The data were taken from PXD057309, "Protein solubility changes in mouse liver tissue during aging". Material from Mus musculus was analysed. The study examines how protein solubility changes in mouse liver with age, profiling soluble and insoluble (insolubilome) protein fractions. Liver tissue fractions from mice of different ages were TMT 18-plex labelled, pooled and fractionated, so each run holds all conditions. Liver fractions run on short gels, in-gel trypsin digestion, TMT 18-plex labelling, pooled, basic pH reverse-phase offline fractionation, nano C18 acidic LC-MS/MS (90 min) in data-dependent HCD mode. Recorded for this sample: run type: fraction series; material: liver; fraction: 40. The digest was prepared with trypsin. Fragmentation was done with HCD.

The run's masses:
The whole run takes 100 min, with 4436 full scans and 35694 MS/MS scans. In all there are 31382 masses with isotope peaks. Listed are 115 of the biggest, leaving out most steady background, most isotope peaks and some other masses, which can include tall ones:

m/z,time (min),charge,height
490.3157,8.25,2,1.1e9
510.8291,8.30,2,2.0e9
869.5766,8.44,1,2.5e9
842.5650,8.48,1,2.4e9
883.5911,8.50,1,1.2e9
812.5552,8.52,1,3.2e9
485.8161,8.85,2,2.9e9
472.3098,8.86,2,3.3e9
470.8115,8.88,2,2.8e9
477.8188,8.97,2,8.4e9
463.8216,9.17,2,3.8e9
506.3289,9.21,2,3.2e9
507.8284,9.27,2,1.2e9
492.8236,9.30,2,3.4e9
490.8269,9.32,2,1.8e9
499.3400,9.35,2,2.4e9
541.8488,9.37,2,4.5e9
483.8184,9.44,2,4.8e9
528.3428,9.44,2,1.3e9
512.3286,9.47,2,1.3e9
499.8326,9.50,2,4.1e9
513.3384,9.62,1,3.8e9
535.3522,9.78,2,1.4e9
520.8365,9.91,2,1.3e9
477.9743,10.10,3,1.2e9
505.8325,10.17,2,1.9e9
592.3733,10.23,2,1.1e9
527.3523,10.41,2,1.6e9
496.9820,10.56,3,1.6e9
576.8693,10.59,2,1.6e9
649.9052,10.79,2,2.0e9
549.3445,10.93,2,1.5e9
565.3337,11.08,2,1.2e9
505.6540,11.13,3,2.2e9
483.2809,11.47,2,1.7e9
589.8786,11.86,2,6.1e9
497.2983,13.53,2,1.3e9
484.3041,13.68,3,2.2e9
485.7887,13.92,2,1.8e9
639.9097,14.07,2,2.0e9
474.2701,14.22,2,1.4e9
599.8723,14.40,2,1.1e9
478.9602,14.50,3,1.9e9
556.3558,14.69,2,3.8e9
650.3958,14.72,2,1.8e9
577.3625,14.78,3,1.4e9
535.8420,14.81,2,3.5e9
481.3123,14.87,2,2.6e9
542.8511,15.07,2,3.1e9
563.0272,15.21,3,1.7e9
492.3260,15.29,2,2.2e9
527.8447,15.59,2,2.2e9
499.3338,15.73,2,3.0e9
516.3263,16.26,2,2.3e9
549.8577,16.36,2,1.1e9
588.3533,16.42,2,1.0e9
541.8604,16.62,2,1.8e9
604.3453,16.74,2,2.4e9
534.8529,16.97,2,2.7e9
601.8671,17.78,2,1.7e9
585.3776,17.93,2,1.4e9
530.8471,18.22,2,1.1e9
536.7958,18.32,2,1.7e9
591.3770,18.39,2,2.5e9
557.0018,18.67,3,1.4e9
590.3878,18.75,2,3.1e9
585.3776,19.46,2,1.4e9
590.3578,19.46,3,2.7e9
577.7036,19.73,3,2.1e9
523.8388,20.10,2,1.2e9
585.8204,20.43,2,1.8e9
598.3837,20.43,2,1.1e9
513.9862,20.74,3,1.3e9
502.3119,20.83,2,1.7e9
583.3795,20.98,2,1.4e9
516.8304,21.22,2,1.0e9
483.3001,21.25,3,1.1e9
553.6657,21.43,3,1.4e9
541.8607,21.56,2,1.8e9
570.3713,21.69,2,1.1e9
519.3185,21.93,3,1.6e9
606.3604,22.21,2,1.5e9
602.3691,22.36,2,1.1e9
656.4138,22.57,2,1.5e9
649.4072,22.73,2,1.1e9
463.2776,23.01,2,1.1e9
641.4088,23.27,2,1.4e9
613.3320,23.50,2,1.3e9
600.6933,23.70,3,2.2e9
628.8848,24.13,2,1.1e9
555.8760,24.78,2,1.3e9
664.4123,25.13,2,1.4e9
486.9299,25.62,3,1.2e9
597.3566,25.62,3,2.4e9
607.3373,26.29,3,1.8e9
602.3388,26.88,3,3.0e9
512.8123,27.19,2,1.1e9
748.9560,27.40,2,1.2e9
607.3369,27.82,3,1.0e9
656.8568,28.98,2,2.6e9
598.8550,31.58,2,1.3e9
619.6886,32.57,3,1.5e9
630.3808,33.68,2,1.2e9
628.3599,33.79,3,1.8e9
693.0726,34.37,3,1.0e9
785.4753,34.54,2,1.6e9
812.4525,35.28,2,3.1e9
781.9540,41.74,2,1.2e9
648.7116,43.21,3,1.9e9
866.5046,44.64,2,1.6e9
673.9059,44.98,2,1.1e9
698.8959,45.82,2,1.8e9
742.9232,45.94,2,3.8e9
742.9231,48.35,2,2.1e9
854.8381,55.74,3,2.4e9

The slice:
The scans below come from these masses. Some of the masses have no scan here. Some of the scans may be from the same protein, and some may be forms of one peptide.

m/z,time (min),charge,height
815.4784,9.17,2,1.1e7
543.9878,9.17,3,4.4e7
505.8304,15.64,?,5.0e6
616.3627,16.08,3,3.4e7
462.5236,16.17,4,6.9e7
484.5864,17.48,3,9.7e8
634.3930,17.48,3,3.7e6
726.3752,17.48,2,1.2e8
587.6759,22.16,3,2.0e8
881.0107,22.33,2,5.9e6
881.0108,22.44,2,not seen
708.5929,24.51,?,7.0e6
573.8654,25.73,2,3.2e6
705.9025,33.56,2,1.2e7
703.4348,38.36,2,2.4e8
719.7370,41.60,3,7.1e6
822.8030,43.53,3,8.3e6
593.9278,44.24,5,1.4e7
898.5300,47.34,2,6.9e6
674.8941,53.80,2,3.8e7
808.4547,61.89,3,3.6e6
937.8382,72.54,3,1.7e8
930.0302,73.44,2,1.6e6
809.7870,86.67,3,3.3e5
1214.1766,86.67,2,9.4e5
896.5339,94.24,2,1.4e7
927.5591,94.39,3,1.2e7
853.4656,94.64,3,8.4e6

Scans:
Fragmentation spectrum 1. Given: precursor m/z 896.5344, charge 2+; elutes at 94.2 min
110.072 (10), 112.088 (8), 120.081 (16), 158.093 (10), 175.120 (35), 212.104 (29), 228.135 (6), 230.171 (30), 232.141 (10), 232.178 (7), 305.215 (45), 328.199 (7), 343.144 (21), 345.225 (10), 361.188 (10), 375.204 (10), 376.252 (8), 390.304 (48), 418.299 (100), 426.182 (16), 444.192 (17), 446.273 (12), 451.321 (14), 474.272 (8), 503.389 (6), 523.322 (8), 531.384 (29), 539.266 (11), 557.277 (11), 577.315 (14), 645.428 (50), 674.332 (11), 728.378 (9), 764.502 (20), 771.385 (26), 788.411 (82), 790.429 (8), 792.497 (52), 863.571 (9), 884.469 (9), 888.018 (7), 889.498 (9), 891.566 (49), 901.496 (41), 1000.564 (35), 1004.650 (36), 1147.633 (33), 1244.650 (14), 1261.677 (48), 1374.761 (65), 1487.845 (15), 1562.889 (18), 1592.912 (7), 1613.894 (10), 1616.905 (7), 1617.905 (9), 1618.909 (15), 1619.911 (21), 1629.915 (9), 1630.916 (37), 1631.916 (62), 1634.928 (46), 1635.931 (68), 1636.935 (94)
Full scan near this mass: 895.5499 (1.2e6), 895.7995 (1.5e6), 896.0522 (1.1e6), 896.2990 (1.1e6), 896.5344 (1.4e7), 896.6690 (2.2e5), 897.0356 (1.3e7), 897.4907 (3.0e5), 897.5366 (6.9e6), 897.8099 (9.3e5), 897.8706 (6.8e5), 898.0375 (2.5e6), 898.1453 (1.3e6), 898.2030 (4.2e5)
Peak labels: 175.120 y1 +R; 232.141 y2 +G; 345.225 y3 +L; 446.273 y4 +T; 577.315 y5 +M; 788.411 y7 +PN; 901.496 y8 +L; 1000.564 y9 +V; 1147.633 y10 +F; 1261.677 y11 +N; 1374.761 y12 +L; 418.299 b1 +(tmtpro)-L; 531.384 b2 +L; 645.428 b3 +N; 792.497 b4 +F; 891.566 b5 +V; 1004.650 b6 +L; 158.093 y1-NH3; 328.199 y3-NH3; 674.332 y6-NH3; 771.385 y7-NH3; 884.469 y8-NH3; 1244.650 y11-NH3; 390.304 a1; 503.389 a2; 764.502 a4; 863.571 a5; 888.018 p-NH3(2+); 212.104 internal-PN; 228.135 internal-LN; 343.144 internal-PNM; 361.188 internal-NFV; 375.204 internal-LNF; 444.192 internal-PNMT; 474.272 internal-LNFV; 557.277 internal-PNMTL; 112.088 Imm-R-NH3; 120.081 Imm-F; 305.215 tag ion
Peptide: (tmtpro)-LLNFVLPNMTLGR (confidence 0.99)

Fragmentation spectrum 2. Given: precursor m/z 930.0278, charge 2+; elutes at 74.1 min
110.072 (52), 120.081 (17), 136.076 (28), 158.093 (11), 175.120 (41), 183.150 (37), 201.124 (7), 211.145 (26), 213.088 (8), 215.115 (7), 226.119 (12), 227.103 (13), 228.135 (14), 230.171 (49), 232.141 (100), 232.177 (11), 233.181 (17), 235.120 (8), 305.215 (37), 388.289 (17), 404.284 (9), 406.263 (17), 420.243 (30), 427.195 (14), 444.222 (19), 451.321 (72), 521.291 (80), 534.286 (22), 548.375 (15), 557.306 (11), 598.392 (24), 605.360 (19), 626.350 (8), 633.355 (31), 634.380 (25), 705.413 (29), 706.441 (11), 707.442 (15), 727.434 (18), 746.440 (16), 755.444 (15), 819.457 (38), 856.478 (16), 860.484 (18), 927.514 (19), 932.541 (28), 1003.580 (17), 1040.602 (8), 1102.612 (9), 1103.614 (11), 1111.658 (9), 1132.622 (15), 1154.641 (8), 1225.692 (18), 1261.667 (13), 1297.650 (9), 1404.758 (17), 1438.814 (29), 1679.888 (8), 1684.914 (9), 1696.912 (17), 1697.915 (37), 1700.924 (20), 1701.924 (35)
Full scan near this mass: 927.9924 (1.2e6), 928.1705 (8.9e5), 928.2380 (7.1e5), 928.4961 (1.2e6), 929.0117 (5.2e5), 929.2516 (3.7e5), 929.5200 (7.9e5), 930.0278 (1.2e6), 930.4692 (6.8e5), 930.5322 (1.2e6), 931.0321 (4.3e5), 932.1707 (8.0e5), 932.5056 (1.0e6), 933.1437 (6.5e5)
Peak labels: 451.321 y1 +K(tmtpro); 598.392 y2 +F; 727.434 y3 +E; 856.478 y4 +E; 927.514 y5 +A; 1040.602 y6 +L; 1154.641 y7 +N; 406.263 b1 +(tmtpro)-T; 521.291 b2 +D; 634.380 b3 +I; 705.413 b4 +A; 819.457 b5 +N; 932.541 b6 +L; 1003.580 b7 +A; 1132.622 b8 +E; 1261.667 b9 +E; 120.081 Imm-F; 305.215 tag ion
Peptide: (tmtpro)-TDIANLAEEFK(tmtpro) (confidence 0.99)

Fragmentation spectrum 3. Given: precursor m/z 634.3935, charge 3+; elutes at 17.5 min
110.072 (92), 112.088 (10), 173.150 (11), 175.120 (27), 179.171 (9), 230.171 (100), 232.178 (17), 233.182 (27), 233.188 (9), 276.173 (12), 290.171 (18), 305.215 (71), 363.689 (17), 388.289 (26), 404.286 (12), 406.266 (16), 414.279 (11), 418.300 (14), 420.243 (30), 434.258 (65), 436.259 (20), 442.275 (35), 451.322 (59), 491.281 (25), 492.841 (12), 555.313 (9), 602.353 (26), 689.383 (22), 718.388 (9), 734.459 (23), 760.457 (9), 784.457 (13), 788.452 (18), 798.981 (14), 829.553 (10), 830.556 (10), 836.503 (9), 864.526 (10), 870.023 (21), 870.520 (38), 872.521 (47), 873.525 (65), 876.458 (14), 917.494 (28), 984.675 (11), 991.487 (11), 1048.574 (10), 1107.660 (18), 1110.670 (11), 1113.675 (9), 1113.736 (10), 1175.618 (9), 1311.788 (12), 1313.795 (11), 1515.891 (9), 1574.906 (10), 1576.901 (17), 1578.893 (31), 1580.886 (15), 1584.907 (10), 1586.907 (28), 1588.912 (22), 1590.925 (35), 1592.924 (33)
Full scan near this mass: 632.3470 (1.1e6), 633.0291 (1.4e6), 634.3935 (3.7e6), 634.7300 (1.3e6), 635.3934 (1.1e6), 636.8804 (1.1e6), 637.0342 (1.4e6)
Peak labels: 451.322 y1 +K(tmtpro); 984.675 y3 +TK(tmtpro); 492.841 y3(2+); 734.459 y8(2+); 434.258 b1 +(tmtpro)-E; 491.281 b2 +G; 689.383 b4 +PT; 788.452 b5 +V; 917.494 b6 +E; 406.266 a1; 760.457 a5; 305.215 tag ion
Peptide: (tmtpro)-EGPTVETK(tmtpro)K(tmtpro) (confidence 0.99)

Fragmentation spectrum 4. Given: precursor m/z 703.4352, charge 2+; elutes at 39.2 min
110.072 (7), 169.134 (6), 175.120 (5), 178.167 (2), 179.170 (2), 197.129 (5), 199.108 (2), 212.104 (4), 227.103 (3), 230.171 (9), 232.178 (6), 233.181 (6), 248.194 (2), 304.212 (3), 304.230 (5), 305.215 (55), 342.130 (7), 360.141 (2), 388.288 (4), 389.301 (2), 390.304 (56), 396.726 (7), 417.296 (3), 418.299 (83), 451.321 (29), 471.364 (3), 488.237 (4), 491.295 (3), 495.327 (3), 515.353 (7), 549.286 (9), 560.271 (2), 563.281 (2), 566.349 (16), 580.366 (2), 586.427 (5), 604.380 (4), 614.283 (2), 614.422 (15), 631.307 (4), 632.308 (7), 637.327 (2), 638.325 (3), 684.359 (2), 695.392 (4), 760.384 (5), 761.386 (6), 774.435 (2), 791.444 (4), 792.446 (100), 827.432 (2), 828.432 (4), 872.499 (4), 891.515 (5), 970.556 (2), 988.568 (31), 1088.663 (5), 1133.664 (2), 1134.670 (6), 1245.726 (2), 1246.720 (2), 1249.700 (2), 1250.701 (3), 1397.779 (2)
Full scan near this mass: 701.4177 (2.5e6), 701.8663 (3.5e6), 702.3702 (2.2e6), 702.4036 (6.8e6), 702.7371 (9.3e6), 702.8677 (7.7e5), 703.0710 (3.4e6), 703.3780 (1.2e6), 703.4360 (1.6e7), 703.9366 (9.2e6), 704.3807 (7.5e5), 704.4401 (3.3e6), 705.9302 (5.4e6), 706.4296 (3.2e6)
Peak labels: 451.321 y1 +K(tmtpro); 566.349 y2 +D; 695.392 y3 +E; 792.446 y4 +P; 396.726 y4(2+); 891.515 y5 +V; 988.568 y6 +P; 418.299 b1 +(tmtpro)-I; 515.353 b2 +P; 614.422 b3 +V; 774.435 y4-H2O; 970.556 y6-H2O; 390.304 a1; 586.427 a3; 169.134 internal-PV-CO; 197.129 internal-PV; 199.108 internal-PE-CO; 227.103 internal-PE; 342.130 internal-PED; 305.215 tag ion
Peptide: (tmtpro)-IPVPEDK(tmtpro) (confidence 0.99)

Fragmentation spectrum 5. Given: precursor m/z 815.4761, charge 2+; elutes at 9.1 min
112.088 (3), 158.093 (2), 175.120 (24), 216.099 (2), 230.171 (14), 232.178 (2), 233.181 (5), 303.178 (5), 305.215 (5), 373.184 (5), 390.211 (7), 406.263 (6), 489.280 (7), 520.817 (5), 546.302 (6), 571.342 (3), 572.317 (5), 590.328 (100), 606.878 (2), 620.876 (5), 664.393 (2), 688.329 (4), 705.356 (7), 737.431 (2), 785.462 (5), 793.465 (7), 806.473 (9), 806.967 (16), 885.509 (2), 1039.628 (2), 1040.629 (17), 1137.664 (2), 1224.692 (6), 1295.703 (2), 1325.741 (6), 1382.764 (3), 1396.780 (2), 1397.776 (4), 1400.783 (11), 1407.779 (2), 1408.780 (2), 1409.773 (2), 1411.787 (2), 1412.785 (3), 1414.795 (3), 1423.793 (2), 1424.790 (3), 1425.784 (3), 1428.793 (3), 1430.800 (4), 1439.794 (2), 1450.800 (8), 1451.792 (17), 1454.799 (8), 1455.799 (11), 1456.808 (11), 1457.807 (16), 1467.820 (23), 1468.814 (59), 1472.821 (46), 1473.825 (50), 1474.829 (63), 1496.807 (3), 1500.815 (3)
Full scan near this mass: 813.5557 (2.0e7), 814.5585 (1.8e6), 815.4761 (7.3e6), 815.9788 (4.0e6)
Peak labels: 175.120 y1 +R; 303.178 y2 +Q; 390.211 y3 +S; 489.280 y4 +V; 590.328 y5 +T; 705.356 y6 +D; 1137.664 y7 +K(tmtpro); 1224.692 y8 +S; 406.263 b1 +(tmtpro)-T; 1040.629 b4 +SK(tmtpro)D; 520.817 b4(2+); 571.342 b5(2+) +T; 620.876 b6(2+) +V; 664.393 b7(2+) +S; 158.093 y1-NH3; 373.184 y3-NH3; 572.317 y5-H2O; 688.329 y6-NH3; 806.473 p-H2O(2+); 806.967 p-NH3(2+); 112.088 Imm-R-NH3; 305.215 tag ion
Peptide: (tmtpro)-TSK(tmtpro)DTVSQR (confidence 0.99)

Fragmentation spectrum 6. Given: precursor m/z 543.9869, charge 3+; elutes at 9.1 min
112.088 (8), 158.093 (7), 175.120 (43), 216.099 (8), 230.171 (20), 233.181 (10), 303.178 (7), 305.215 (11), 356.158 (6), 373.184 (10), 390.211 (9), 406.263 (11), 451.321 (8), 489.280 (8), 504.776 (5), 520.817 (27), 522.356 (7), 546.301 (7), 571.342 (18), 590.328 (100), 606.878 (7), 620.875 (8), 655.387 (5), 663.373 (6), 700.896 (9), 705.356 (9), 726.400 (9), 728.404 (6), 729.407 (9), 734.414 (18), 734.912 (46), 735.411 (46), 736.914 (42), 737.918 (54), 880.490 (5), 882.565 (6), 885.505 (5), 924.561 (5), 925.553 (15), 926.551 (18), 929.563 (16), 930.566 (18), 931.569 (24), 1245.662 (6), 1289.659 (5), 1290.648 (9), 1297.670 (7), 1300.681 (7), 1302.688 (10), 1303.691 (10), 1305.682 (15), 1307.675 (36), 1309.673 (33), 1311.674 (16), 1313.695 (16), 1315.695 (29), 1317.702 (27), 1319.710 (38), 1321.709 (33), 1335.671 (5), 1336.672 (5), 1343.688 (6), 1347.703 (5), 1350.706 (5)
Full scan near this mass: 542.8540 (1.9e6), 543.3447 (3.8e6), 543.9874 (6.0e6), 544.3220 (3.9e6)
The same neutral mass as scan 5, at another charge and at about the same time. Shared peaks include that scan's b5(2+), b6(2+), y1, y2, y3, y4, y5 and y6.
Peak labels: 175.120 y1 +R; 303.178 y2 +Q; 390.211 y3 +S; 489.280 y4 +V; 590.328 y5 +T; 705.356 y6 +D; 406.263 b1 +(tmtpro)-T; 520.817 b4(2+) +SK(tmtpro)D; 571.342 b5(2+) +T; 620.875 b6(2+) +V; 158.093 y1-NH3; 373.184 y3-NH3; 655.387 b7-H2O(2+); 112.088 Imm-R-NH3; 305.215 tag ion
Peptide: (tmtpro)-TSK(tmtpro)DTVSQR (confidence 0.99)

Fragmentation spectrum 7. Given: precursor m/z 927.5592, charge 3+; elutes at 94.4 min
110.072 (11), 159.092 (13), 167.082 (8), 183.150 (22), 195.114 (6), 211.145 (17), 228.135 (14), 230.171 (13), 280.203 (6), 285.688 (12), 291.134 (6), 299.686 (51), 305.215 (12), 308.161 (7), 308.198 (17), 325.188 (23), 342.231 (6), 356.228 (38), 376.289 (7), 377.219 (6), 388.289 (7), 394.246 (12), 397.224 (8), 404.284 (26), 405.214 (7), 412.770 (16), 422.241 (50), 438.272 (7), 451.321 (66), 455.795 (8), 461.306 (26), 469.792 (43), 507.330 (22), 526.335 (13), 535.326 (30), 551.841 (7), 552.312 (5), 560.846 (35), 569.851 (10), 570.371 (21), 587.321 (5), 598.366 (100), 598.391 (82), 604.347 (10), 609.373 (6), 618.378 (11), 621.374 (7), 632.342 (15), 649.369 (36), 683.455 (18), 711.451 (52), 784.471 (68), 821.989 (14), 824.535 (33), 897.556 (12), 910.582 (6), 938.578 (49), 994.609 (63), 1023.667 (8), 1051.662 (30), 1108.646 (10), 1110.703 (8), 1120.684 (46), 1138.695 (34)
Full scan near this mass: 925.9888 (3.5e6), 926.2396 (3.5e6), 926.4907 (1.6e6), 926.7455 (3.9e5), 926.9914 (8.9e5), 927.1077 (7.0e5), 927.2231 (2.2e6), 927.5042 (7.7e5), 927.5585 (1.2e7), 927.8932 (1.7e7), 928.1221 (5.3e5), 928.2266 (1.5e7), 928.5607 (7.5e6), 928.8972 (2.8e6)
Peak labels: 451.321 y1 +K(tmtpro); 598.391 y2 +F; 784.471 y3 +W; 897.556 y4 +L; 994.609 y5 +P; 1108.646 y6 +N; 821.989 y11(2+); 404.284 b1 +(tmtpro)-V; 461.306 b2 +G; 598.366 b3 +H; 299.686 b3(2+); 711.451 b4 +I; 356.228 b4(2+); 824.535 b5 +L; 412.770 b5(2+); 938.578 b6 +N; 469.792 b6(2+); 1051.662 b7 +L; 526.335 b7(2+); 1138.695 b8 +S; 569.851 b8(2+); 618.378 b9(2+) +P; 1120.684 b8-H2O; 560.846 b8-H2O(2+); 609.373 b9-H2O(2+); 376.289 a1; 570.371 a3; 683.455 a4; 910.582 a6; 1023.667 a7; 1110.703 a8; 183.150 internal-PL-CO; 195.114 internal-PP; 211.145 internal-PL; 228.135 internal-LN; 308.198 internal-PPL; 325.188 internal-PLN; 397.224 internal-PLW; 422.241 internal-PPLN; 438.272 internal-PLNL; 535.326 internal-PPLNL; 552.312 internal-PLNLN; 649.369 internal-PPLNLN; 110.072 Imm-H; 159.092 Imm-W; 305.215 tag ion
Peptide: (tmtpro)-VGHILNLSPPLNLNPLWFK(tmtpro) (confidence 0.99)

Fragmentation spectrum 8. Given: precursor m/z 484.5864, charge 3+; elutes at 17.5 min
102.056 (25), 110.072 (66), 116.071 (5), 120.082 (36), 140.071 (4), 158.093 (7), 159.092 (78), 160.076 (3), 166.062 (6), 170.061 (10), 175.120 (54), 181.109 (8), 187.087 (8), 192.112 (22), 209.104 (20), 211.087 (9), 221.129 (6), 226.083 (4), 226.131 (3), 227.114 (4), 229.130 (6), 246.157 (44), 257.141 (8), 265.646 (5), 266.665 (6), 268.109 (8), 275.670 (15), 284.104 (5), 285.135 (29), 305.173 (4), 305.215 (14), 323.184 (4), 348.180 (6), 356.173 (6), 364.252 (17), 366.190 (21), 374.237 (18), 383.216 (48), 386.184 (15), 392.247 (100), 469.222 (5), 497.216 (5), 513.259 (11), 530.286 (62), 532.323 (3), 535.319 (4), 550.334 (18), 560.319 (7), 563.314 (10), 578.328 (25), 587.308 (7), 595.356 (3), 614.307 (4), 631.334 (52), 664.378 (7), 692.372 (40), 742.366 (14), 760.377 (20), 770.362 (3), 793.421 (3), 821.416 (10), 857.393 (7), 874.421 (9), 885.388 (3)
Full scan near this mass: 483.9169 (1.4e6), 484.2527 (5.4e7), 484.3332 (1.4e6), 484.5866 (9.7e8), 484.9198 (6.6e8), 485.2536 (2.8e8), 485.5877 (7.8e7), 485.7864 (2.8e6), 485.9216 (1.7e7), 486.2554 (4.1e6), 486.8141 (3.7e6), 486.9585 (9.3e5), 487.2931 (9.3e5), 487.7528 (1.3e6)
Peak labels: 175.120 y1 +R; 246.157 y2 +A; 383.216 y3 +H; 192.112 y3(2+); 530.286 y4 +F; 265.646 y4(2+); 631.334 y5 +T; 760.377 y6 +E; 874.421 y7 +N; 392.247 b1 +(tmtpro)-S; 578.328 b2 +W; 692.372 b3 +N; 821.416 b4 +E; 158.093 y1-NH3; 229.130 y2-NH3; 366.190 y3-NH3; 513.259 y4-NH3; 614.307 y5-NH3; 742.366 y6-H2O; 857.393 y7-NH3; 560.319 b2-H2O; 364.252 a1; 550.334 a2; 664.378 a3; 793.421 a4; 181.109 internal-HA-CO; 209.104 internal-HA; 257.141 internal-FH-CO; 285.135 internal-FH; 356.173 internal-FHA; 386.184 internal-TFH; 102.056 Imm-E; 110.072 Imm-H; 120.082 Imm-F; 159.092 Imm-W; 305.215 tag ion
Peptide: (tmtpro)-SWNETFHAR (confidence 0.99)

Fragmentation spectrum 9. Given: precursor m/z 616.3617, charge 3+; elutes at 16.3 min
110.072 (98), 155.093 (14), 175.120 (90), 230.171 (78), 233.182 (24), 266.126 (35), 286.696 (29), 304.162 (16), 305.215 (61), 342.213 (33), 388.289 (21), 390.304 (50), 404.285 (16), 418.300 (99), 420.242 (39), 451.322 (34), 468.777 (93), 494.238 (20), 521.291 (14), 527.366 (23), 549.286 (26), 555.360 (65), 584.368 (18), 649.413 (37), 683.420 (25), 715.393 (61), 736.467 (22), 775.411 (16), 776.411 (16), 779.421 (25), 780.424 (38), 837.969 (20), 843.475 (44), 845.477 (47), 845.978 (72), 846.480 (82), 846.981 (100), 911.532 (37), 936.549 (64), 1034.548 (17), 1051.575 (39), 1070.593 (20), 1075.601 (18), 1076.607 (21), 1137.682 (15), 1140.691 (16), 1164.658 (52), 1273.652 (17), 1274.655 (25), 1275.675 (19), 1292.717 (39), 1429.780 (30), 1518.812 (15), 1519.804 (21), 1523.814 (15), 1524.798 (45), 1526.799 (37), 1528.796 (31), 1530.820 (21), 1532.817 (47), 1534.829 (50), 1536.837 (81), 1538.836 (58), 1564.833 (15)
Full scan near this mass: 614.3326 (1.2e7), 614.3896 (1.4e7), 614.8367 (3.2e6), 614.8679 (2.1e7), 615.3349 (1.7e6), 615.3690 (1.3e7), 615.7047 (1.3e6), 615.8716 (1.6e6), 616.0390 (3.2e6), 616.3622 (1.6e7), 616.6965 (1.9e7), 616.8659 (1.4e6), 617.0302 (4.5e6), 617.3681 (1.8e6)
Peak labels: 175.120 y1 +R; 304.162 y2 +E; 736.467 y3 +K(tmtpro); 936.549 y5 +AE; 468.777 y5(2+); 1051.575 y6 +D; 1164.658 y7 +L; 1292.717 y8 +Q; 1429.780 y9 +H; 715.393 y9(2+); 418.300 b1 +(tmtpro)-L; 555.360 b2 +H; 683.420 b3 +Q; 342.213 b3(2+); 911.532 b5 +LD; 1034.548 y6-NH3; 390.304 a1; 527.366 a2; 494.238 internal-HQLD; 110.072 Imm-H; 305.215 tag ion
Peptide: (tmtpro)-LHQLDAEK(tmtpro)ER (confidence 0.99)

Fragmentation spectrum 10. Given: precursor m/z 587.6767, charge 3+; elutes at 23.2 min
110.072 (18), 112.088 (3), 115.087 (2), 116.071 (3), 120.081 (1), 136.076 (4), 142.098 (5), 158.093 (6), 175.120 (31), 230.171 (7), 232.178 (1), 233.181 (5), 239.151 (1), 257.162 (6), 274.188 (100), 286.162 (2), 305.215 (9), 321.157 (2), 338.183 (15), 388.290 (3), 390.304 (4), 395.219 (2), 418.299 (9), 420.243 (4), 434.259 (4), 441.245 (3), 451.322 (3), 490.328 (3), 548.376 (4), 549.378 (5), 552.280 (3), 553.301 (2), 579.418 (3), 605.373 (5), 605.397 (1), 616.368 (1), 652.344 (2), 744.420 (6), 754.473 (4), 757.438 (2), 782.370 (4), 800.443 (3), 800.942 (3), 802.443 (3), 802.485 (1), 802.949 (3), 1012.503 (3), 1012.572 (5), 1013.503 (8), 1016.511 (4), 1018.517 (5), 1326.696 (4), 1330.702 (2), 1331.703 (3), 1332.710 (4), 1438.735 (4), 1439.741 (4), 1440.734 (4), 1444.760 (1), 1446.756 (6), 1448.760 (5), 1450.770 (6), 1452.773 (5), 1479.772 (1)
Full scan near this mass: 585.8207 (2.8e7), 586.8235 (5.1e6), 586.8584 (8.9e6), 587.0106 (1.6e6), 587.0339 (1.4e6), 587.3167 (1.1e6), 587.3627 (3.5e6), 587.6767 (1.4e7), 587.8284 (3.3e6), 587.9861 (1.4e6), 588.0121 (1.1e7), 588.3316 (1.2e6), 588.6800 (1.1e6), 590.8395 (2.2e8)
Peak labels: 175.120 y1 +R; 274.188 y2 +V; 552.280 y4 +YD; 782.370 y6 +TE; 418.299 b1 +(tmtpro)-L; 490.328 b3(2+) +K(tmtpro)E; 605.373 b5(2+) +TE; 744.420 b7(2+) +YD; 158.093 y1-NH3; 257.162 y2-NH3; 1326.696 y8-NH3; 390.304 a1; 112.088 Imm-R-NH3; 136.076 Imm-Y; 305.215 tag ion
Peptide: (tmtpro)-LK(tmtpro)ETEYDVR (confidence 0.98)

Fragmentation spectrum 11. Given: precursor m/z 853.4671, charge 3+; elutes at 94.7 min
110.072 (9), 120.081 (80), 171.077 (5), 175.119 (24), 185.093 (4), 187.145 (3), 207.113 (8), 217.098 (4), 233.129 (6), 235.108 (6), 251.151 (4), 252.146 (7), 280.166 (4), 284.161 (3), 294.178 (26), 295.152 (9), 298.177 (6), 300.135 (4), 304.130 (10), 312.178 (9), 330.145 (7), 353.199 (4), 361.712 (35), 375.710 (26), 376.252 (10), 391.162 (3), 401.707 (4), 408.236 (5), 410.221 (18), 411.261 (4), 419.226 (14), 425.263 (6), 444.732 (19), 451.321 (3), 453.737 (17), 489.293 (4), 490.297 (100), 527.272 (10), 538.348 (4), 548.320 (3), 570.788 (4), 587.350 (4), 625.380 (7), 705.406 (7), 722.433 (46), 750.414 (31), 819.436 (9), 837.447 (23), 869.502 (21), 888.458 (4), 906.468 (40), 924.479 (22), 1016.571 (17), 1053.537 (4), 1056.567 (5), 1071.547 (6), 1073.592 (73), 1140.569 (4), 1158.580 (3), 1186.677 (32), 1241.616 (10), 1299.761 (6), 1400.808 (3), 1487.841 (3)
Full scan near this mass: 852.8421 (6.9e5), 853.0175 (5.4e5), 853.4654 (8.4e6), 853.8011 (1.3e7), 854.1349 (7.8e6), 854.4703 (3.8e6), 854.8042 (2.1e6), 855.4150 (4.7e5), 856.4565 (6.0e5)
Peak labels: 175.119 y1 +R; 312.178 y2 +H; 425.263 y3 +I; 538.348 y4 +I; 625.380 y5 +S; 722.433 y6 +P; 869.502 y7 +F; 1016.571 y8 +F; 1073.592 y9 +G; 1186.677 y10 +L; 1299.761 y11 +L; 1400.808 y12 +T; 1487.841 y13 +S; 376.252 b1 +(tmtpro)-A; 490.297 b2 +N; 587.350 b3 +P; 750.414 b4 +Y; 837.447 b5 +S; 924.479 b6 +S; 1071.547 b7 +F; 1158.580 b8 +S; 295.152 y2-NH3; 408.236 y3-NH3; 705.406 y6-NH3; 1056.567 y9-NH3; 819.436 b5-H2O; 906.468 b6-H2O; 1053.537 b7-H2O; 1140.569 b8-H2O; 1241.616 b9-H2O; 185.093 internal-PS; 207.113 internal-SF-CO; 217.098 internal-SF-H2O; 235.108 internal-SF; 251.151 internal-IH; 280.166 internal-PSI-H2O; 298.177 internal-PSI; 411.261 internal-PSII; 548.320 internal-PSIIH; 110.072 Imm-H; 120.081 Imm-F
Peptide: (tmtpro)-ANPYSSFSTLLGFFPSIIHR (confidence 0.99)

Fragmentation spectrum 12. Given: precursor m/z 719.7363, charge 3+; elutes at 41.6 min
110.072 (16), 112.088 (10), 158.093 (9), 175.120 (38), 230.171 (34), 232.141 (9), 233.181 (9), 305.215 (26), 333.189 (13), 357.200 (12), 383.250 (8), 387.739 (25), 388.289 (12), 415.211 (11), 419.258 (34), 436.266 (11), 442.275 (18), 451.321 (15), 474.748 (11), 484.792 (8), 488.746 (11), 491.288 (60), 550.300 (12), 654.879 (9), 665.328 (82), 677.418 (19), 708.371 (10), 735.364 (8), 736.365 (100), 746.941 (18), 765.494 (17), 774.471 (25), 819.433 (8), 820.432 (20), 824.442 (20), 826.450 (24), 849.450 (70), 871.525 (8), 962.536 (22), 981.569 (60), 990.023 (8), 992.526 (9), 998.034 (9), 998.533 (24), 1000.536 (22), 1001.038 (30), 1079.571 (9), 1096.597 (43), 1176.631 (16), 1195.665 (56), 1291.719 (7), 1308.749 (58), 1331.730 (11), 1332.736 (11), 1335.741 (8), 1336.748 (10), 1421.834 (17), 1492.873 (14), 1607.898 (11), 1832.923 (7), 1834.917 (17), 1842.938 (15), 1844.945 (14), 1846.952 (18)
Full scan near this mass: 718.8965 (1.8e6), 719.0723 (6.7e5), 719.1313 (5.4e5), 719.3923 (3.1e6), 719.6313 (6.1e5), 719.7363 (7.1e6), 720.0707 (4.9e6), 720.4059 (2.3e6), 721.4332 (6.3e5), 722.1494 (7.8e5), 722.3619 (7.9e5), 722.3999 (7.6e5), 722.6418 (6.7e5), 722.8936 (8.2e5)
Peak labels: 175.120 y1 +R; 232.141 y2 +G; 333.189 y3 +T; 765.494 y4 +K(tmtpro); 383.250 y4(2+); 981.569 y6 +SE; 491.288 y6(2+); 1096.597 y7 +D; 1195.665 y8 +V; 1308.749 y9 +I; 654.879 y9(2+); 1421.834 y10 +I; 1492.873 y11 +A; 746.941 y11(2+); 1607.898 y12 +D; 419.258 b1 +(tmtpro)-N; 550.300 b2 +M; 665.328 b3 +D; 736.365 b4 +A; 849.450 b5 +I; 962.536 b6 +I; 1176.631 b8 +VD; 158.093 y1-NH3; 1079.571 y7-NH3; 1291.719 y9-NH3; 708.371 a4; 112.088 Imm-R-NH3; 305.215 tag ion
Peptide: (tmtpro)-NMDAIIVDSEK(tmtpro)TGR (confidence 0.99)

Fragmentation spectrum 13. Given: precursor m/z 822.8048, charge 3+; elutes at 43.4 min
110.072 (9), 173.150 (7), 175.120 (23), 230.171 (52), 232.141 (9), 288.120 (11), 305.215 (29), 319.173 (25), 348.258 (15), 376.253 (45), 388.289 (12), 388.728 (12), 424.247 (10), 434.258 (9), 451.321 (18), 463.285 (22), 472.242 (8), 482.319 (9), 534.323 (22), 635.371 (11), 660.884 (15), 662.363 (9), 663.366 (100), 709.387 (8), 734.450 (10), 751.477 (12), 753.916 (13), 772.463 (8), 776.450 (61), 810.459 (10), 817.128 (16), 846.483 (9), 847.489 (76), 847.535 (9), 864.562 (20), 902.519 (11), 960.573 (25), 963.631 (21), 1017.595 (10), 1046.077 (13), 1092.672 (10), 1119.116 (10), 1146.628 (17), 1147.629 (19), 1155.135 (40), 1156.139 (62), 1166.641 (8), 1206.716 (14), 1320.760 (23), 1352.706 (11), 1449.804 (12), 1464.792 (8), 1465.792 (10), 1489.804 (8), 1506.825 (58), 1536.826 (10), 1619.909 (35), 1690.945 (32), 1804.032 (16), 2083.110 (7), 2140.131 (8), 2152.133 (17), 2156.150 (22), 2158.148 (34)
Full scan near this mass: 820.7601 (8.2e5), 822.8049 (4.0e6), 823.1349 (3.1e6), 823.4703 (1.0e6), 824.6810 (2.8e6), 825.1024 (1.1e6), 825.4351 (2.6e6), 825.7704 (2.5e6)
Peak labels: 175.120 y1 +R; 232.141 y2 +G; 319.173 y3 +S; 751.477 y4 +K(tmtpro); 864.562 y5 +L; 963.631 y6 +V; 482.319 y6(2+); 1092.672 y7 +E; 1206.716 y8 +N; 1320.760 y9 +N; 660.884 y9(2+); 1449.804 y10 +E; 1506.825 y11 +G; 753.916 y11(2+); 1619.909 y12 +L; 810.459 y12(2+); 1690.945 y13 +A; 1804.032 y14 +L; 902.519 y14(2+); 1046.077 y17(2+) +SAE; 376.253 b1 +(tmtpro)-A; 463.285 b2 +S; 534.323 b3 +A; 663.366 b4 +E; 776.450 b5 +L; 847.489 b6 +A; 960.573 b7 +L; 1017.595 b8 +G; 1146.628 b9 +E; 734.450 y4-NH3; 847.535 y5-NH3; 1489.804 y11-NH3; 348.258 a1; 635.371 a4; 817.128 p-NH3(3+); 288.120 internal-SAE; 305.215 tag ion; 1147.629 b9+i
Peptide: (tmtpro)-ASAELALGENNEVLK(tmtpro)SGR (confidence 0.99)

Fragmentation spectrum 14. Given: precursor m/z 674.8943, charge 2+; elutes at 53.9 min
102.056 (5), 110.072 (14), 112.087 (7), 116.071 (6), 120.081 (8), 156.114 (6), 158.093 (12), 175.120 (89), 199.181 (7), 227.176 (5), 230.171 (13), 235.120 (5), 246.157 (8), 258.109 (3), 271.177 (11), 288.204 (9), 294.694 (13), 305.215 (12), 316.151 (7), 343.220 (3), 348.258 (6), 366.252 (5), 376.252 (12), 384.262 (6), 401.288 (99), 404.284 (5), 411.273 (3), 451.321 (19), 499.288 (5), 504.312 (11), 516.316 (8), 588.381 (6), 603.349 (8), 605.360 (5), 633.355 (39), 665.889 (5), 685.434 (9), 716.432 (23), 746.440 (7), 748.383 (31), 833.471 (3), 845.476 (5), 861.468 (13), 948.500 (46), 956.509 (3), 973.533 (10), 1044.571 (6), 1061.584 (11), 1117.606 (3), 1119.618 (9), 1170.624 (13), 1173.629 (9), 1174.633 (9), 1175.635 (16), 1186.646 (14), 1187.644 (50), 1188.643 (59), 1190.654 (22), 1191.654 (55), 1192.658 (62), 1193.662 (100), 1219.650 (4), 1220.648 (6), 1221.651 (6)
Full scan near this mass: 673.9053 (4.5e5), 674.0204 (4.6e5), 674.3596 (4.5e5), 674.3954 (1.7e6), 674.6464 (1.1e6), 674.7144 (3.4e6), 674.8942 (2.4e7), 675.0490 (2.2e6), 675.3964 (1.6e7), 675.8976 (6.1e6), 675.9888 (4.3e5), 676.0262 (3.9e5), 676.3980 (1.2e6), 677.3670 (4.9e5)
Peak labels: 175.120 y1 +R; 288.204 y2 +L; 401.288 y3 +L; 516.316 y4 +D; 603.349 y5 +S; 716.432 y6 +L; 845.476 y7 +E; 973.533 y8 +Q; 376.252 b1 +(tmtpro)-A; 504.312 b2 +Q; 633.355 b3 +E; 746.440 b4 +L; 833.471 b5 +S; 948.500 b6 +D; 1061.584 b7 +L; 158.093 y1-NH3; 271.177 y2-NH3; 384.262 y3-NH3; 499.288 y4-NH3; 956.509 y8-NH3; 348.258 a1; 605.360 a3; 665.889 p-H2O(2+); 199.181 internal-LL-CO; 227.176 internal-LL; 258.109 internal-QE; 316.151 internal-LSD; 102.056 Imm-E; 112.087 Imm-R-NH3; 305.215 tag ion
Peptide: (tmtpro)-AQELSDLLR (confidence 0.99)

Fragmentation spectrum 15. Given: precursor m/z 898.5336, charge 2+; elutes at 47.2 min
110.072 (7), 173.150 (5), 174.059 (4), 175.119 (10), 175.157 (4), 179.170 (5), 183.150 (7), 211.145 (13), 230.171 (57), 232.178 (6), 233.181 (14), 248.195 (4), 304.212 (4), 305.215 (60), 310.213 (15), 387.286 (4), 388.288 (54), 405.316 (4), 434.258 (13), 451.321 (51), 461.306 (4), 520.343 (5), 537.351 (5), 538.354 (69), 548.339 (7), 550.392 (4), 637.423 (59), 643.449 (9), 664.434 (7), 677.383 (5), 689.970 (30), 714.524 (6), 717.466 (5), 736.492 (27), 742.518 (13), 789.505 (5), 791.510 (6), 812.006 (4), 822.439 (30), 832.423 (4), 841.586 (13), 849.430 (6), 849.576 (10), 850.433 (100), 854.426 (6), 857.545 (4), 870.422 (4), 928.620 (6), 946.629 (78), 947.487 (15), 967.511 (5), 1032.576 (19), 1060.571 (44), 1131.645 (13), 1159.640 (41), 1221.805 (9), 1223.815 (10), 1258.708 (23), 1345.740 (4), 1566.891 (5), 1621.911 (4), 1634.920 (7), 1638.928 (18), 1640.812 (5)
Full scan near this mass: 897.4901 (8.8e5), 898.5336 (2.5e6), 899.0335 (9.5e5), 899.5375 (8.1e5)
Peak labels: 451.321 y1 +K(tmtpro); 538.354 y2 +S; 637.423 y3 +V; 736.492 y4 +V; 849.576 y5 +L; 946.629 y6 +P; 689.970 y7(2+) +K(tmtpro); 812.006 y9(2+) +ED; 174.059 b1 +(ac)-M; 850.433 b4 +EDK(tmtpro); 947.487 b5 +P; 1060.571 b6 +L; 1159.640 b7 +V; 1258.708 b8 +V; 1345.740 b9 +S; 520.343 y2-H2O; 928.620 y6-H2O; 832.423 b4-H2O; 822.439 a4; 1032.576 a6; 1131.645 a7; 183.150 internal-PL-CO; 211.145 internal-PL; 310.213 internal-PLV; 548.339 internal-DK(tmtpro); 643.449 internal-K(tmtpro)PL; 677.383 internal-EDK(tmtpro); 742.518 internal-K(tmtpro)PLV; 305.215 tag ion
Peptide: (ac)-MEDK(tmtpro)PLVVSK(tmtpro) (confidence 0.99)

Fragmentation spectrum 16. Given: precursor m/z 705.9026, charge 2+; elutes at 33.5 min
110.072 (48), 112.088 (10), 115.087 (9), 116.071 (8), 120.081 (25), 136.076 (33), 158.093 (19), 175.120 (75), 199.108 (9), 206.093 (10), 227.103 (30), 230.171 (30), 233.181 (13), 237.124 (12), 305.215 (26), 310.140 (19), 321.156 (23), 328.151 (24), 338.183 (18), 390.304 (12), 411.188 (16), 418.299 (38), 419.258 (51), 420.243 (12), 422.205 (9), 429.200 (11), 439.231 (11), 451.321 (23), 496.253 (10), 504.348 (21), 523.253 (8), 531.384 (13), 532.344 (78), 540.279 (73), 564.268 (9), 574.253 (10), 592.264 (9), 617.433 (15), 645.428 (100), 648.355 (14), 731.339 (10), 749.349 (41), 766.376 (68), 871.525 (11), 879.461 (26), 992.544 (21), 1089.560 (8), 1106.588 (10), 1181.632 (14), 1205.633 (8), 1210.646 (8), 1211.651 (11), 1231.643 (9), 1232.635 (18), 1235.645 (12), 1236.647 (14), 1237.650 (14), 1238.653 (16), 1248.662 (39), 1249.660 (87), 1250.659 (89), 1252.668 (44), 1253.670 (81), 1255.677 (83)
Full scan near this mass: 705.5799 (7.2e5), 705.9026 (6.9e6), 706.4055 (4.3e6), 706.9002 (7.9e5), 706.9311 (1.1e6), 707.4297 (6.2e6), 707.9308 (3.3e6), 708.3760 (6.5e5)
Peak labels: 175.120 y1 +R; 338.183 y2 +Y; 439.231 y3 +T; 540.279 y4 +T; 766.376 y6 +PE; 879.461 y7 +L; 992.544 y8 +L; 419.258 b1 +(tmtpro)-N; 532.344 b2 +L; 645.428 b3 +L; 871.525 b5 +PE; 158.093 y1-NH3; 321.156 y2-NH3; 422.205 y3-NH3; 523.253 y4-NH3; 749.349 y6-NH3; 504.348 a2; 617.433 a3; 199.108 internal-PE-CO; 227.103 internal-PE; 310.140 internal-PET-H2O; 328.151 internal-PET; 429.200 internal-PETT; 592.264 internal-PETTY; 112.088 Imm-R-NH3; 136.076 Imm-Y; 305.215 tag ion
Peptide: (tmtpro)-NLLPETTYR (confidence 0.99)

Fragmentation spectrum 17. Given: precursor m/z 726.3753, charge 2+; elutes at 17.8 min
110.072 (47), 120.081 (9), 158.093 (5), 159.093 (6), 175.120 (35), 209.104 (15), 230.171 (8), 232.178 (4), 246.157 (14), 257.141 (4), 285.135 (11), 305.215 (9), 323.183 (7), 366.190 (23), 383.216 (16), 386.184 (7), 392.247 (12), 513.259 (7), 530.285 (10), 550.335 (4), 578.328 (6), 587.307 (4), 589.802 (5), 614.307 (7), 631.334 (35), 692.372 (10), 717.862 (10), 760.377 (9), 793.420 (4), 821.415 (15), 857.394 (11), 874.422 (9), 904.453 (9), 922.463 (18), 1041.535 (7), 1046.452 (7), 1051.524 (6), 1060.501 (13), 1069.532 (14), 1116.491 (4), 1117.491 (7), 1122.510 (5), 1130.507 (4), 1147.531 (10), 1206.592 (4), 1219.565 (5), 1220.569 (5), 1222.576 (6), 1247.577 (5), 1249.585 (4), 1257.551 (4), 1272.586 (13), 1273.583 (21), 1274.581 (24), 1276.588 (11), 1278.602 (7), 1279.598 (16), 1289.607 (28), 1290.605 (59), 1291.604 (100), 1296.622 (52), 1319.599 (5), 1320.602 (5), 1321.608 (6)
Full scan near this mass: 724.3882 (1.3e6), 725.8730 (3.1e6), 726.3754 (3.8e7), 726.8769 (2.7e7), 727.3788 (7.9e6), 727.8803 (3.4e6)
The same neutral mass as scan 8, at another charge and at about the same time. Shared peaks include that scan's b4, y1, y2, y3, y4, y5, y6 and y7.
Peak labels: 175.120 y1 +R; 246.157 y2 +A; 383.216 y3 +H; 530.285 y4 +F; 631.334 y5 +T; 760.377 y6 +E; 874.422 y7 +N; 1060.501 y8 +W; 392.247 b1 +(tmtpro)-S; 578.328 b2 +W; 692.372 b3 +N; 821.415 b4 +E; 922.463 b5 +T; 1069.532 b6 +F; 1206.592 b7 +H; 158.093 y1-NH3; 366.190 y3-NH3; 513.259 y4-NH3; 614.307 y5-NH3; 857.394 y7-NH3; 904.453 b5-H2O; 1051.524 b6-H2O; 550.335 a2; 793.420 a4; 1041.535 a6; 717.862 p-NH3(2+); 209.104 internal-HA; 257.141 internal-FH-CO; 285.135 internal-FH; 386.184 internal-TFH; 110.072 Imm-H; 120.081 Imm-F; 159.093 Imm-W; 305.215 tag ion
Peptide: (tmtpro)-SWNETFHAR (confidence 0.99)

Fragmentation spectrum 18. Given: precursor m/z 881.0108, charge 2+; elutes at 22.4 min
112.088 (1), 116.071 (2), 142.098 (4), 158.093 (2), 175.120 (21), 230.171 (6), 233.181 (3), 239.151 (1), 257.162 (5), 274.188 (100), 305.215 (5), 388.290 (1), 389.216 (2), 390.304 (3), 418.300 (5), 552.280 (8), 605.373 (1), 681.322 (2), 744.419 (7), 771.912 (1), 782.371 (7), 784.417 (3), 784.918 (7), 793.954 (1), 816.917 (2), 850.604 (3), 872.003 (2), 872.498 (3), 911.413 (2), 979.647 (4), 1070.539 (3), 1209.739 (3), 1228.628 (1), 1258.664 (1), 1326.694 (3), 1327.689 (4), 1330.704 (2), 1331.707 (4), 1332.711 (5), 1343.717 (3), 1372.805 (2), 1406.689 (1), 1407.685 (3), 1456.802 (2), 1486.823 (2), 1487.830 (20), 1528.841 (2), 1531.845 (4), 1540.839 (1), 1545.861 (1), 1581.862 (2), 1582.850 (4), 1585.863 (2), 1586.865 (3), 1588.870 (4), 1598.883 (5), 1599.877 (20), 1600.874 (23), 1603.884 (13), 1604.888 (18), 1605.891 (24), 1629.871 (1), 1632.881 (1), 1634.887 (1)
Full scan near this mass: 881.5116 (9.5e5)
Same neutral mass as scan 10, in a different charge state. Shared peaks include that scan's b1, b5(2+), b7(2+), y1, y2, y4 and y6.
Peak labels: 175.120 y1 +R; 274.188 y2 +V; 389.216 y3 +D; 552.280 y4 +Y; 681.322 y5 +E; 782.371 y6 +T; 911.413 y7 +E; 1343.717 y8 +K(tmtpro); 418.300 b1 +(tmtpro)-L; 850.604 b2 +K(tmtpro); 979.647 b3 +E; 1209.739 b5 +TE; 605.373 b5(2+); 1372.805 b6 +Y; 1487.830 b7 +D; 744.419 b7(2+); 793.954 b8(2+) +V; 158.093 y1-NH3; 257.162 y2-NH3; 1326.694 y8-NH3; 390.304 a1; 872.003 p-H2O(2+); 872.498 p-NH3(2+); 112.088 Imm-R-NH3; 305.215 tag ion; 1327.689 y8-NH3+i
Peptide: (tmtpro)-LK(tmtpro)ETEYDVR (confidence 0.99)

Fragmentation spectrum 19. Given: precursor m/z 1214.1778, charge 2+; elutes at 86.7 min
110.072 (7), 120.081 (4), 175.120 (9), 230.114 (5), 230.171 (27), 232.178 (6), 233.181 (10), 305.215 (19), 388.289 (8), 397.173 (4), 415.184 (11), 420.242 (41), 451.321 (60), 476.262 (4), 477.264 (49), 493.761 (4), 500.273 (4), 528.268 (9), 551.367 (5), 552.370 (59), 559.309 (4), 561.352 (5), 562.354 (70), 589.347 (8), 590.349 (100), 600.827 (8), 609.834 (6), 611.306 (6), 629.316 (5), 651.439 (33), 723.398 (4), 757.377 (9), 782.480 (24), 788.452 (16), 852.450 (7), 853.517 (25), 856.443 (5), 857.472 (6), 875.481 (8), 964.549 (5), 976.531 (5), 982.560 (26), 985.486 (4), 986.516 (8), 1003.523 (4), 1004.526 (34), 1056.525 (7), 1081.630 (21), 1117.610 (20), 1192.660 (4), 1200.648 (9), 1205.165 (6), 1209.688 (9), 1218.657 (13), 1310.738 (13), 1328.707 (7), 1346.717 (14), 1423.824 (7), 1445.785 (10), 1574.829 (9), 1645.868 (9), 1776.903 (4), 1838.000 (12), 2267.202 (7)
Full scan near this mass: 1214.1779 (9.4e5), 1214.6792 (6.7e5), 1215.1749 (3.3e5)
Peak labels: 451.321 y1 +K(tmtpro); 552.370 y2 +T; 651.439 y3 +V; 782.480 y4 +M; 853.517 y5 +A; 982.560 y6 +E; 1081.630 y7 +V; 1209.688 y8 +Q; 1310.738 y9 +T; 1423.824 y10 +L; 1838.000 y14; 420.242 b1 +(tmtpro)-D; 477.264 b2 +G; 590.349 b3 +L; 788.452 b5 +PT; 875.481 b6 +S; 1004.526 b7 +E; 1117.610 b8 +L; 1218.657 b9 +T; 1346.717 b10 +Q; 1445.785 b11 +V; 1574.829 b12 +E; 1645.868 b13 +A; 1776.903 b14 +M; 964.549 y6-H2O; 1192.660 y8-NH3; 857.472 b6-H2O; 986.516 b7-H2O; 1200.648 b9-H2O; 1328.707 b10-H2O; 562.354 a3; 976.531 a7; 1205.165 p-H2O(2+); 230.114 internal-TQ; 415.184 internal-PTSE; 528.268 internal-PTSEL; 629.316 internal-PTSELT; 305.215 tag ion
Peptide: (tmtpro)-DGLPTSELTQVEAMVTK(tmtpro) (confidence 0.99)

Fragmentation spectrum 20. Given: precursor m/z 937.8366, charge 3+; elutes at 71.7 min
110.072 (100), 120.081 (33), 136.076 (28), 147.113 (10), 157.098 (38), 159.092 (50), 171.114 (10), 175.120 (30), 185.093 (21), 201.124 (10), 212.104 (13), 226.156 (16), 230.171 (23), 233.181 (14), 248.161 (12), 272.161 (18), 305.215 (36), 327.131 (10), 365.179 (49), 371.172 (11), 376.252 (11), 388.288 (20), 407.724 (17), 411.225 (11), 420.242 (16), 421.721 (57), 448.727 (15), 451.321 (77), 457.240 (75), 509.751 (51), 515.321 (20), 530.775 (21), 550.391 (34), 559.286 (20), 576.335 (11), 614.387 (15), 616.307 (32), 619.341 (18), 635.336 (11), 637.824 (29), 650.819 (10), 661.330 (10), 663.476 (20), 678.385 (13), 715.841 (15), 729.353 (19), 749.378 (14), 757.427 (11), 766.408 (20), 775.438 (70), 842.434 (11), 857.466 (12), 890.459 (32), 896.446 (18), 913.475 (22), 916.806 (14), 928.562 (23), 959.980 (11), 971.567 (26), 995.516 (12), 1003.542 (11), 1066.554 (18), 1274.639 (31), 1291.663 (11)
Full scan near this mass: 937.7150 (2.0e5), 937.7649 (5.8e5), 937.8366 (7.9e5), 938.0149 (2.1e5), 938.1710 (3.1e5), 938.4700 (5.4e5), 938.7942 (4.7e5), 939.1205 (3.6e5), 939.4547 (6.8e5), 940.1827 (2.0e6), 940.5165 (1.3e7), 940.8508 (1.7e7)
Peak labels: 451.321 y1 +K(tmtpro); 550.391 y2 +V; 663.476 y3 +I; 420.242 b1 +(tmtpro)-D; 729.353 b4 +HGD; 365.179 b4(2+); 842.434 b5 +L; 421.721 b5(2+); 913.475 b6 +A; 457.240 b6(2+); 530.775 b7(2+) +F; 1274.639 b9 +VD; 637.824 b9(2+); 327.131 internal-PND; 411.225 internal-VDVP; 110.072 Imm-H; 120.081 Imm-F; 305.215 tag ion
Peptide: (tmtpro)-DHGDLAFVDVPNDSSFQIVK(tmtpro) (confidence 0.90)

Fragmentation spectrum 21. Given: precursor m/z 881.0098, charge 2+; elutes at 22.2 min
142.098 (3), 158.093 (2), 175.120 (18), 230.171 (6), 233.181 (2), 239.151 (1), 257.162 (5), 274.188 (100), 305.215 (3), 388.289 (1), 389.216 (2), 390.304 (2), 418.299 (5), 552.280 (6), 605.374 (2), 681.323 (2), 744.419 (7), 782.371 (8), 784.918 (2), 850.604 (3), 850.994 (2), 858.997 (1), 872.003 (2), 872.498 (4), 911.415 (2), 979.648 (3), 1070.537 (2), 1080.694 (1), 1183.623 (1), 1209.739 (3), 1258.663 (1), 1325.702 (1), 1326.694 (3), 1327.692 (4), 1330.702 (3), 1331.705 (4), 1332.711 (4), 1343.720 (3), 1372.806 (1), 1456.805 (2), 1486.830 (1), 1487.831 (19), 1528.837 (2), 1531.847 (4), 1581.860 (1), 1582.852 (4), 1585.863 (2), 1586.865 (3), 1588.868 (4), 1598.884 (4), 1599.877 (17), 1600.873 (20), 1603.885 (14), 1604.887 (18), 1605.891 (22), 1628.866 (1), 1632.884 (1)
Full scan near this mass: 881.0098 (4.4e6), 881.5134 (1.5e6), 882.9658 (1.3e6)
Same precursor as scan 18 and at about the same time. The peaks in common include that scan's y1, y2, y3, y4, y5, y6, y7 and y8.
Peak labels: 175.120 y1 +R; 274.188 y2 +V; 389.216 y3 +D; 552.280 y4 +Y; 681.323 y5 +E; 782.371 y6 +T; 911.415 y7 +E; 1343.720 y8 +K(tmtpro); 418.299 b1 +(tmtpro)-L; 850.604 b2 +K(tmtpro); 979.648 b3 +E; 1080.694 b4 +T; 1209.739 b5 +E; 605.374 b5(2+); 1372.806 b6 +Y; 1487.831 b7 +D; 744.419 b7(2+); 158.093 y1-NH3; 257.162 y2-NH3; 1325.702 y8-H2O; 1326.694 y8-NH3; 390.304 a1; 872.003 p-H2O(2+); 872.498 p-NH3(2+); 305.215 tag ion; 1327.692 y8-NH3+i
Peptide: (tmtpro)-LK(tmtpro)ETEYDVR (confidence 0.99)

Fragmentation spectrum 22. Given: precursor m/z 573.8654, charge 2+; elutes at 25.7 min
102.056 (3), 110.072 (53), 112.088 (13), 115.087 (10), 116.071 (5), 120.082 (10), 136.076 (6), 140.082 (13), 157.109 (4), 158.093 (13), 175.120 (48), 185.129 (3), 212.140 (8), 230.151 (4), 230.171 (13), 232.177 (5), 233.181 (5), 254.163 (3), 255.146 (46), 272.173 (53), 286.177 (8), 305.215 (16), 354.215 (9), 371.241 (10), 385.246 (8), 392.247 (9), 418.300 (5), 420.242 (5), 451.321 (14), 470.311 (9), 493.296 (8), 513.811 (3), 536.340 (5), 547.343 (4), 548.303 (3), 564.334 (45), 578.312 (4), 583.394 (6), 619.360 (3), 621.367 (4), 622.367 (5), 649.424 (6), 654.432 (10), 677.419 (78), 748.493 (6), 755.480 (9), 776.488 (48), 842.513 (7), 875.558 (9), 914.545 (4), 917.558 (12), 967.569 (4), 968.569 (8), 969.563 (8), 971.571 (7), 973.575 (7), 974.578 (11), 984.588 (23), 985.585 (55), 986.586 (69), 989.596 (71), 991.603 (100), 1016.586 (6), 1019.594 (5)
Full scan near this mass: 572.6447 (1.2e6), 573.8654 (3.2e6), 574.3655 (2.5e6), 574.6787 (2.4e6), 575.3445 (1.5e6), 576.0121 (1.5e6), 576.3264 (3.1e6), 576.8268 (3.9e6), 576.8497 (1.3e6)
Peak labels: 175.120 y1 +R; 272.173 y2 +P; 371.241 y3 +V; 470.311 y4 +V; 583.394 y5 +L; 654.432 y6 +A; 755.480 y7 +T; 392.247 b1 +(tmtpro)-S; 493.296 b2 +T; 564.334 b3 +A; 677.419 b4 +L; 776.488 b5 +V; 875.558 b6 +V; 157.109 y1-H2O; 158.093 y1-NH3; 254.163 y2-H2O; 255.146 y2-NH3; 354.215 y3-NH3; 536.340 a3; 649.424 a4; 748.493 a5; 286.177 internal-TAL; 385.246 internal-TALV; 112.088 Imm-R-NH3; 305.215 tag ion
Peptide: (tmtpro)-STALVVPR (confidence 0.99)

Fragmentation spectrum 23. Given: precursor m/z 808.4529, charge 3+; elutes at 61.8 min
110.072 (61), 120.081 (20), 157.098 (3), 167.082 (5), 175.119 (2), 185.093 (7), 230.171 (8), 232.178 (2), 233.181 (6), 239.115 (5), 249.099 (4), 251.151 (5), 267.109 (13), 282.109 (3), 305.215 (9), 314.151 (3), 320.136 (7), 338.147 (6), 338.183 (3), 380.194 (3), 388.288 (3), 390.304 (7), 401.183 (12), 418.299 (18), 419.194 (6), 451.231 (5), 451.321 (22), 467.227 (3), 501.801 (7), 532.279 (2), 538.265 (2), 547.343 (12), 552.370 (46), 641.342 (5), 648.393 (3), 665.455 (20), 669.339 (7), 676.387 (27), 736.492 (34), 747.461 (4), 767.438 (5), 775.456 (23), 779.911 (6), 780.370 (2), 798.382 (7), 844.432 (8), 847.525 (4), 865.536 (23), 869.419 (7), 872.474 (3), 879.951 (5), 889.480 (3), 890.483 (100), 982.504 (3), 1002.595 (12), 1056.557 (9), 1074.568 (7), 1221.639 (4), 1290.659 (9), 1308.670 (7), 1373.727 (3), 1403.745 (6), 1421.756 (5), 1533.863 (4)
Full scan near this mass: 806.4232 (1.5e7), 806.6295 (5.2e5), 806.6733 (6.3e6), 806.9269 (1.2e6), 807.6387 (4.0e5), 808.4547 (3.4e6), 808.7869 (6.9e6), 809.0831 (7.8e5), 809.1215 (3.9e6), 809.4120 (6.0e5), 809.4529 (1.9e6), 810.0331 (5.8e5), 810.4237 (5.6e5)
Peak labels: 451.321 y1 +K(tmtpro); 552.370 y2 +T; 665.455 y3 +I; 736.492 y4 +A; 865.536 y5 +E; 1002.595 y6 +H; 501.801 y6(2+); 1533.863 y11; 767.438 y11(2+); 418.299 b1 +(tmtpro)-I; 547.343 b2 +E; 676.387 b3 +E; 775.456 b4 +V; 890.483 b5 +D; 1074.568 b7 +PS; 1221.639 b8 +F; 1308.670 b9 +S; 1421.756 b10 +L; 779.911 b11(2+) +H; 844.432 b12(2+) +E; 879.951 b13(2+) +A; 847.525 y5-H2O; 872.474 b5-H2O; 1056.557 b7-H2O; 1290.659 b9-H2O; 1403.745 b10-H2O; 390.304 a1; 648.393 a3; 747.461 a4; 157.098 internal-PS-CO; 167.082 internal-PS-H2O; 185.093 internal-PS; 239.115 internal-HE-CO; 249.099 internal-HE-H2O; 251.151 internal-LH; 267.109 internal-HE; 320.136 internal-HEA-H2O; 338.147 internal-HEA; 338.183 internal-SLH; 380.194 internal-LHE; 419.194 internal-PSFS; 451.231 internal-LHEA; 467.227 internal-SLHE; 532.279 internal-PSFSL; 669.339 internal-PSFSLH; 110.072 Imm-H; 120.081 Imm-F; 305.215 tag ion
Peptide: (tmtpro)-IEEVDPSFSLHEAITK(tmtpro) (confidence 0.99)

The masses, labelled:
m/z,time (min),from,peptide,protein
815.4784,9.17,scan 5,(tmtpro)-TSK(tmtpro)DTVSQR,Ap2a2
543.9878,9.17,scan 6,(tmtpro)-TSK(tmtpro)DTVSQR,Ap2a2
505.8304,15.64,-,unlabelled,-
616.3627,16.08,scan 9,(tmtpro)-LHQLDAEK(tmtpro)ER,Tpp2
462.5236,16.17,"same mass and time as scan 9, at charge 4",(tmtpro)-LHQLDAEK(tmtpro)ER,Tpp2
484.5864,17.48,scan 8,(tmtpro)-SWNETFHAR,Atp5pd
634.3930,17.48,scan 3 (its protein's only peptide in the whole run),(tmtpro)-EGPTVETK(tmtpro)K(tmtpro),Uncharacterized protein KIAA1143 homolog (Q8K039) (rests on one peptide)
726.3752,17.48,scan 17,(tmtpro)-SWNETFHAR,Atp5pd
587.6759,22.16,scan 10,(tmtpro)-LK(tmtpro)ETEYDVR,Arg1
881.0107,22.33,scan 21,(tmtpro)-LK(tmtpro)ETEYDVR,Arg1
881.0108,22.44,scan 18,(tmtpro)-LK(tmtpro)ETEYDVR,Arg1
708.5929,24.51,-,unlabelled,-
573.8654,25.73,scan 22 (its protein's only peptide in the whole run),(tmtpro)-STALVVPR,Dst (rests on one peptide)
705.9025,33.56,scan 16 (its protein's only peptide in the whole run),(tmtpro)-NLLPETTYR,Fndc3b (rests on one peptide)
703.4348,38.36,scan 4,(tmtpro)-IPVPEDK(tmtpro),Atp5pd
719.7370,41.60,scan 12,(tmtpro)-NMDAIIVDSEK(tmtpro)TGR,Smc1a
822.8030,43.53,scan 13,(tmtpro)-ASAELALGENNEVLK(tmtpro)SGR,Got2
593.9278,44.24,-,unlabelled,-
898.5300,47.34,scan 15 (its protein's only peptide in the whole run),(ac)-MEDK(tmtpro)PLVVSK(tmtpro),Psmg3 (rests on one peptide)
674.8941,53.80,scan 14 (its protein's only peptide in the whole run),(tmtpro)-AQELSDLLR,Hdhd5 (rests on one peptide)
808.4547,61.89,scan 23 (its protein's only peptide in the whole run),(tmtpro)-IEEVDPSFSLHEAITK(tmtpro),Naaladl2 (rests on one peptide)
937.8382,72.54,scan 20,(tmtpro)-DHGDLAFVDVPNDSSFQIVK(tmtpro),Arg1
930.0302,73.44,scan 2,(tmtpro)-TDIANLAEEFK(tmtpro),Aco2
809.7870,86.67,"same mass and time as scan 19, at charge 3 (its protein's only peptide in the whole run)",(tmtpro)-DGLPTSELTQVEAMVTK(tmtpro),Cyb5d2 (rests on one peptide)
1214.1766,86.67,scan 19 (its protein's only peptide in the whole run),(tmtpro)-DGLPTSELTQVEAMVTK(tmtpro),Cyb5d2 (rests on one peptide)
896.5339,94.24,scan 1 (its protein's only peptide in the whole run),(tmtpro)-LLNFVLPNMTLGR,Mgll (rests on one peptide)
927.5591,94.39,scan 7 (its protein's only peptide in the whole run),(tmtpro)-VGHILNLSPPLNLNPLWFK(tmtpro),Hsdl2 (rests on one peptide)
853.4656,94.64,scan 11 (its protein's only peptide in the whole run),(tmtpro)-ANPYSSFSTLLGFFPSIIHR,Mtnd5 (rests on one peptide)

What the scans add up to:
- Scans 4, 8 and 17: 2 peptides of ATP synthase peripheral stalk subunit d, mitochondrial (Atp5pd, Q9DCX2). These scans cover residues 33-41 and 79-85 of its 161 residues.
- Scans 10, 18, 20 and 21: 2 peptides of Arginase-1 (Arg1, Q61176). These scans cover residues 40-68 of its 323 residues.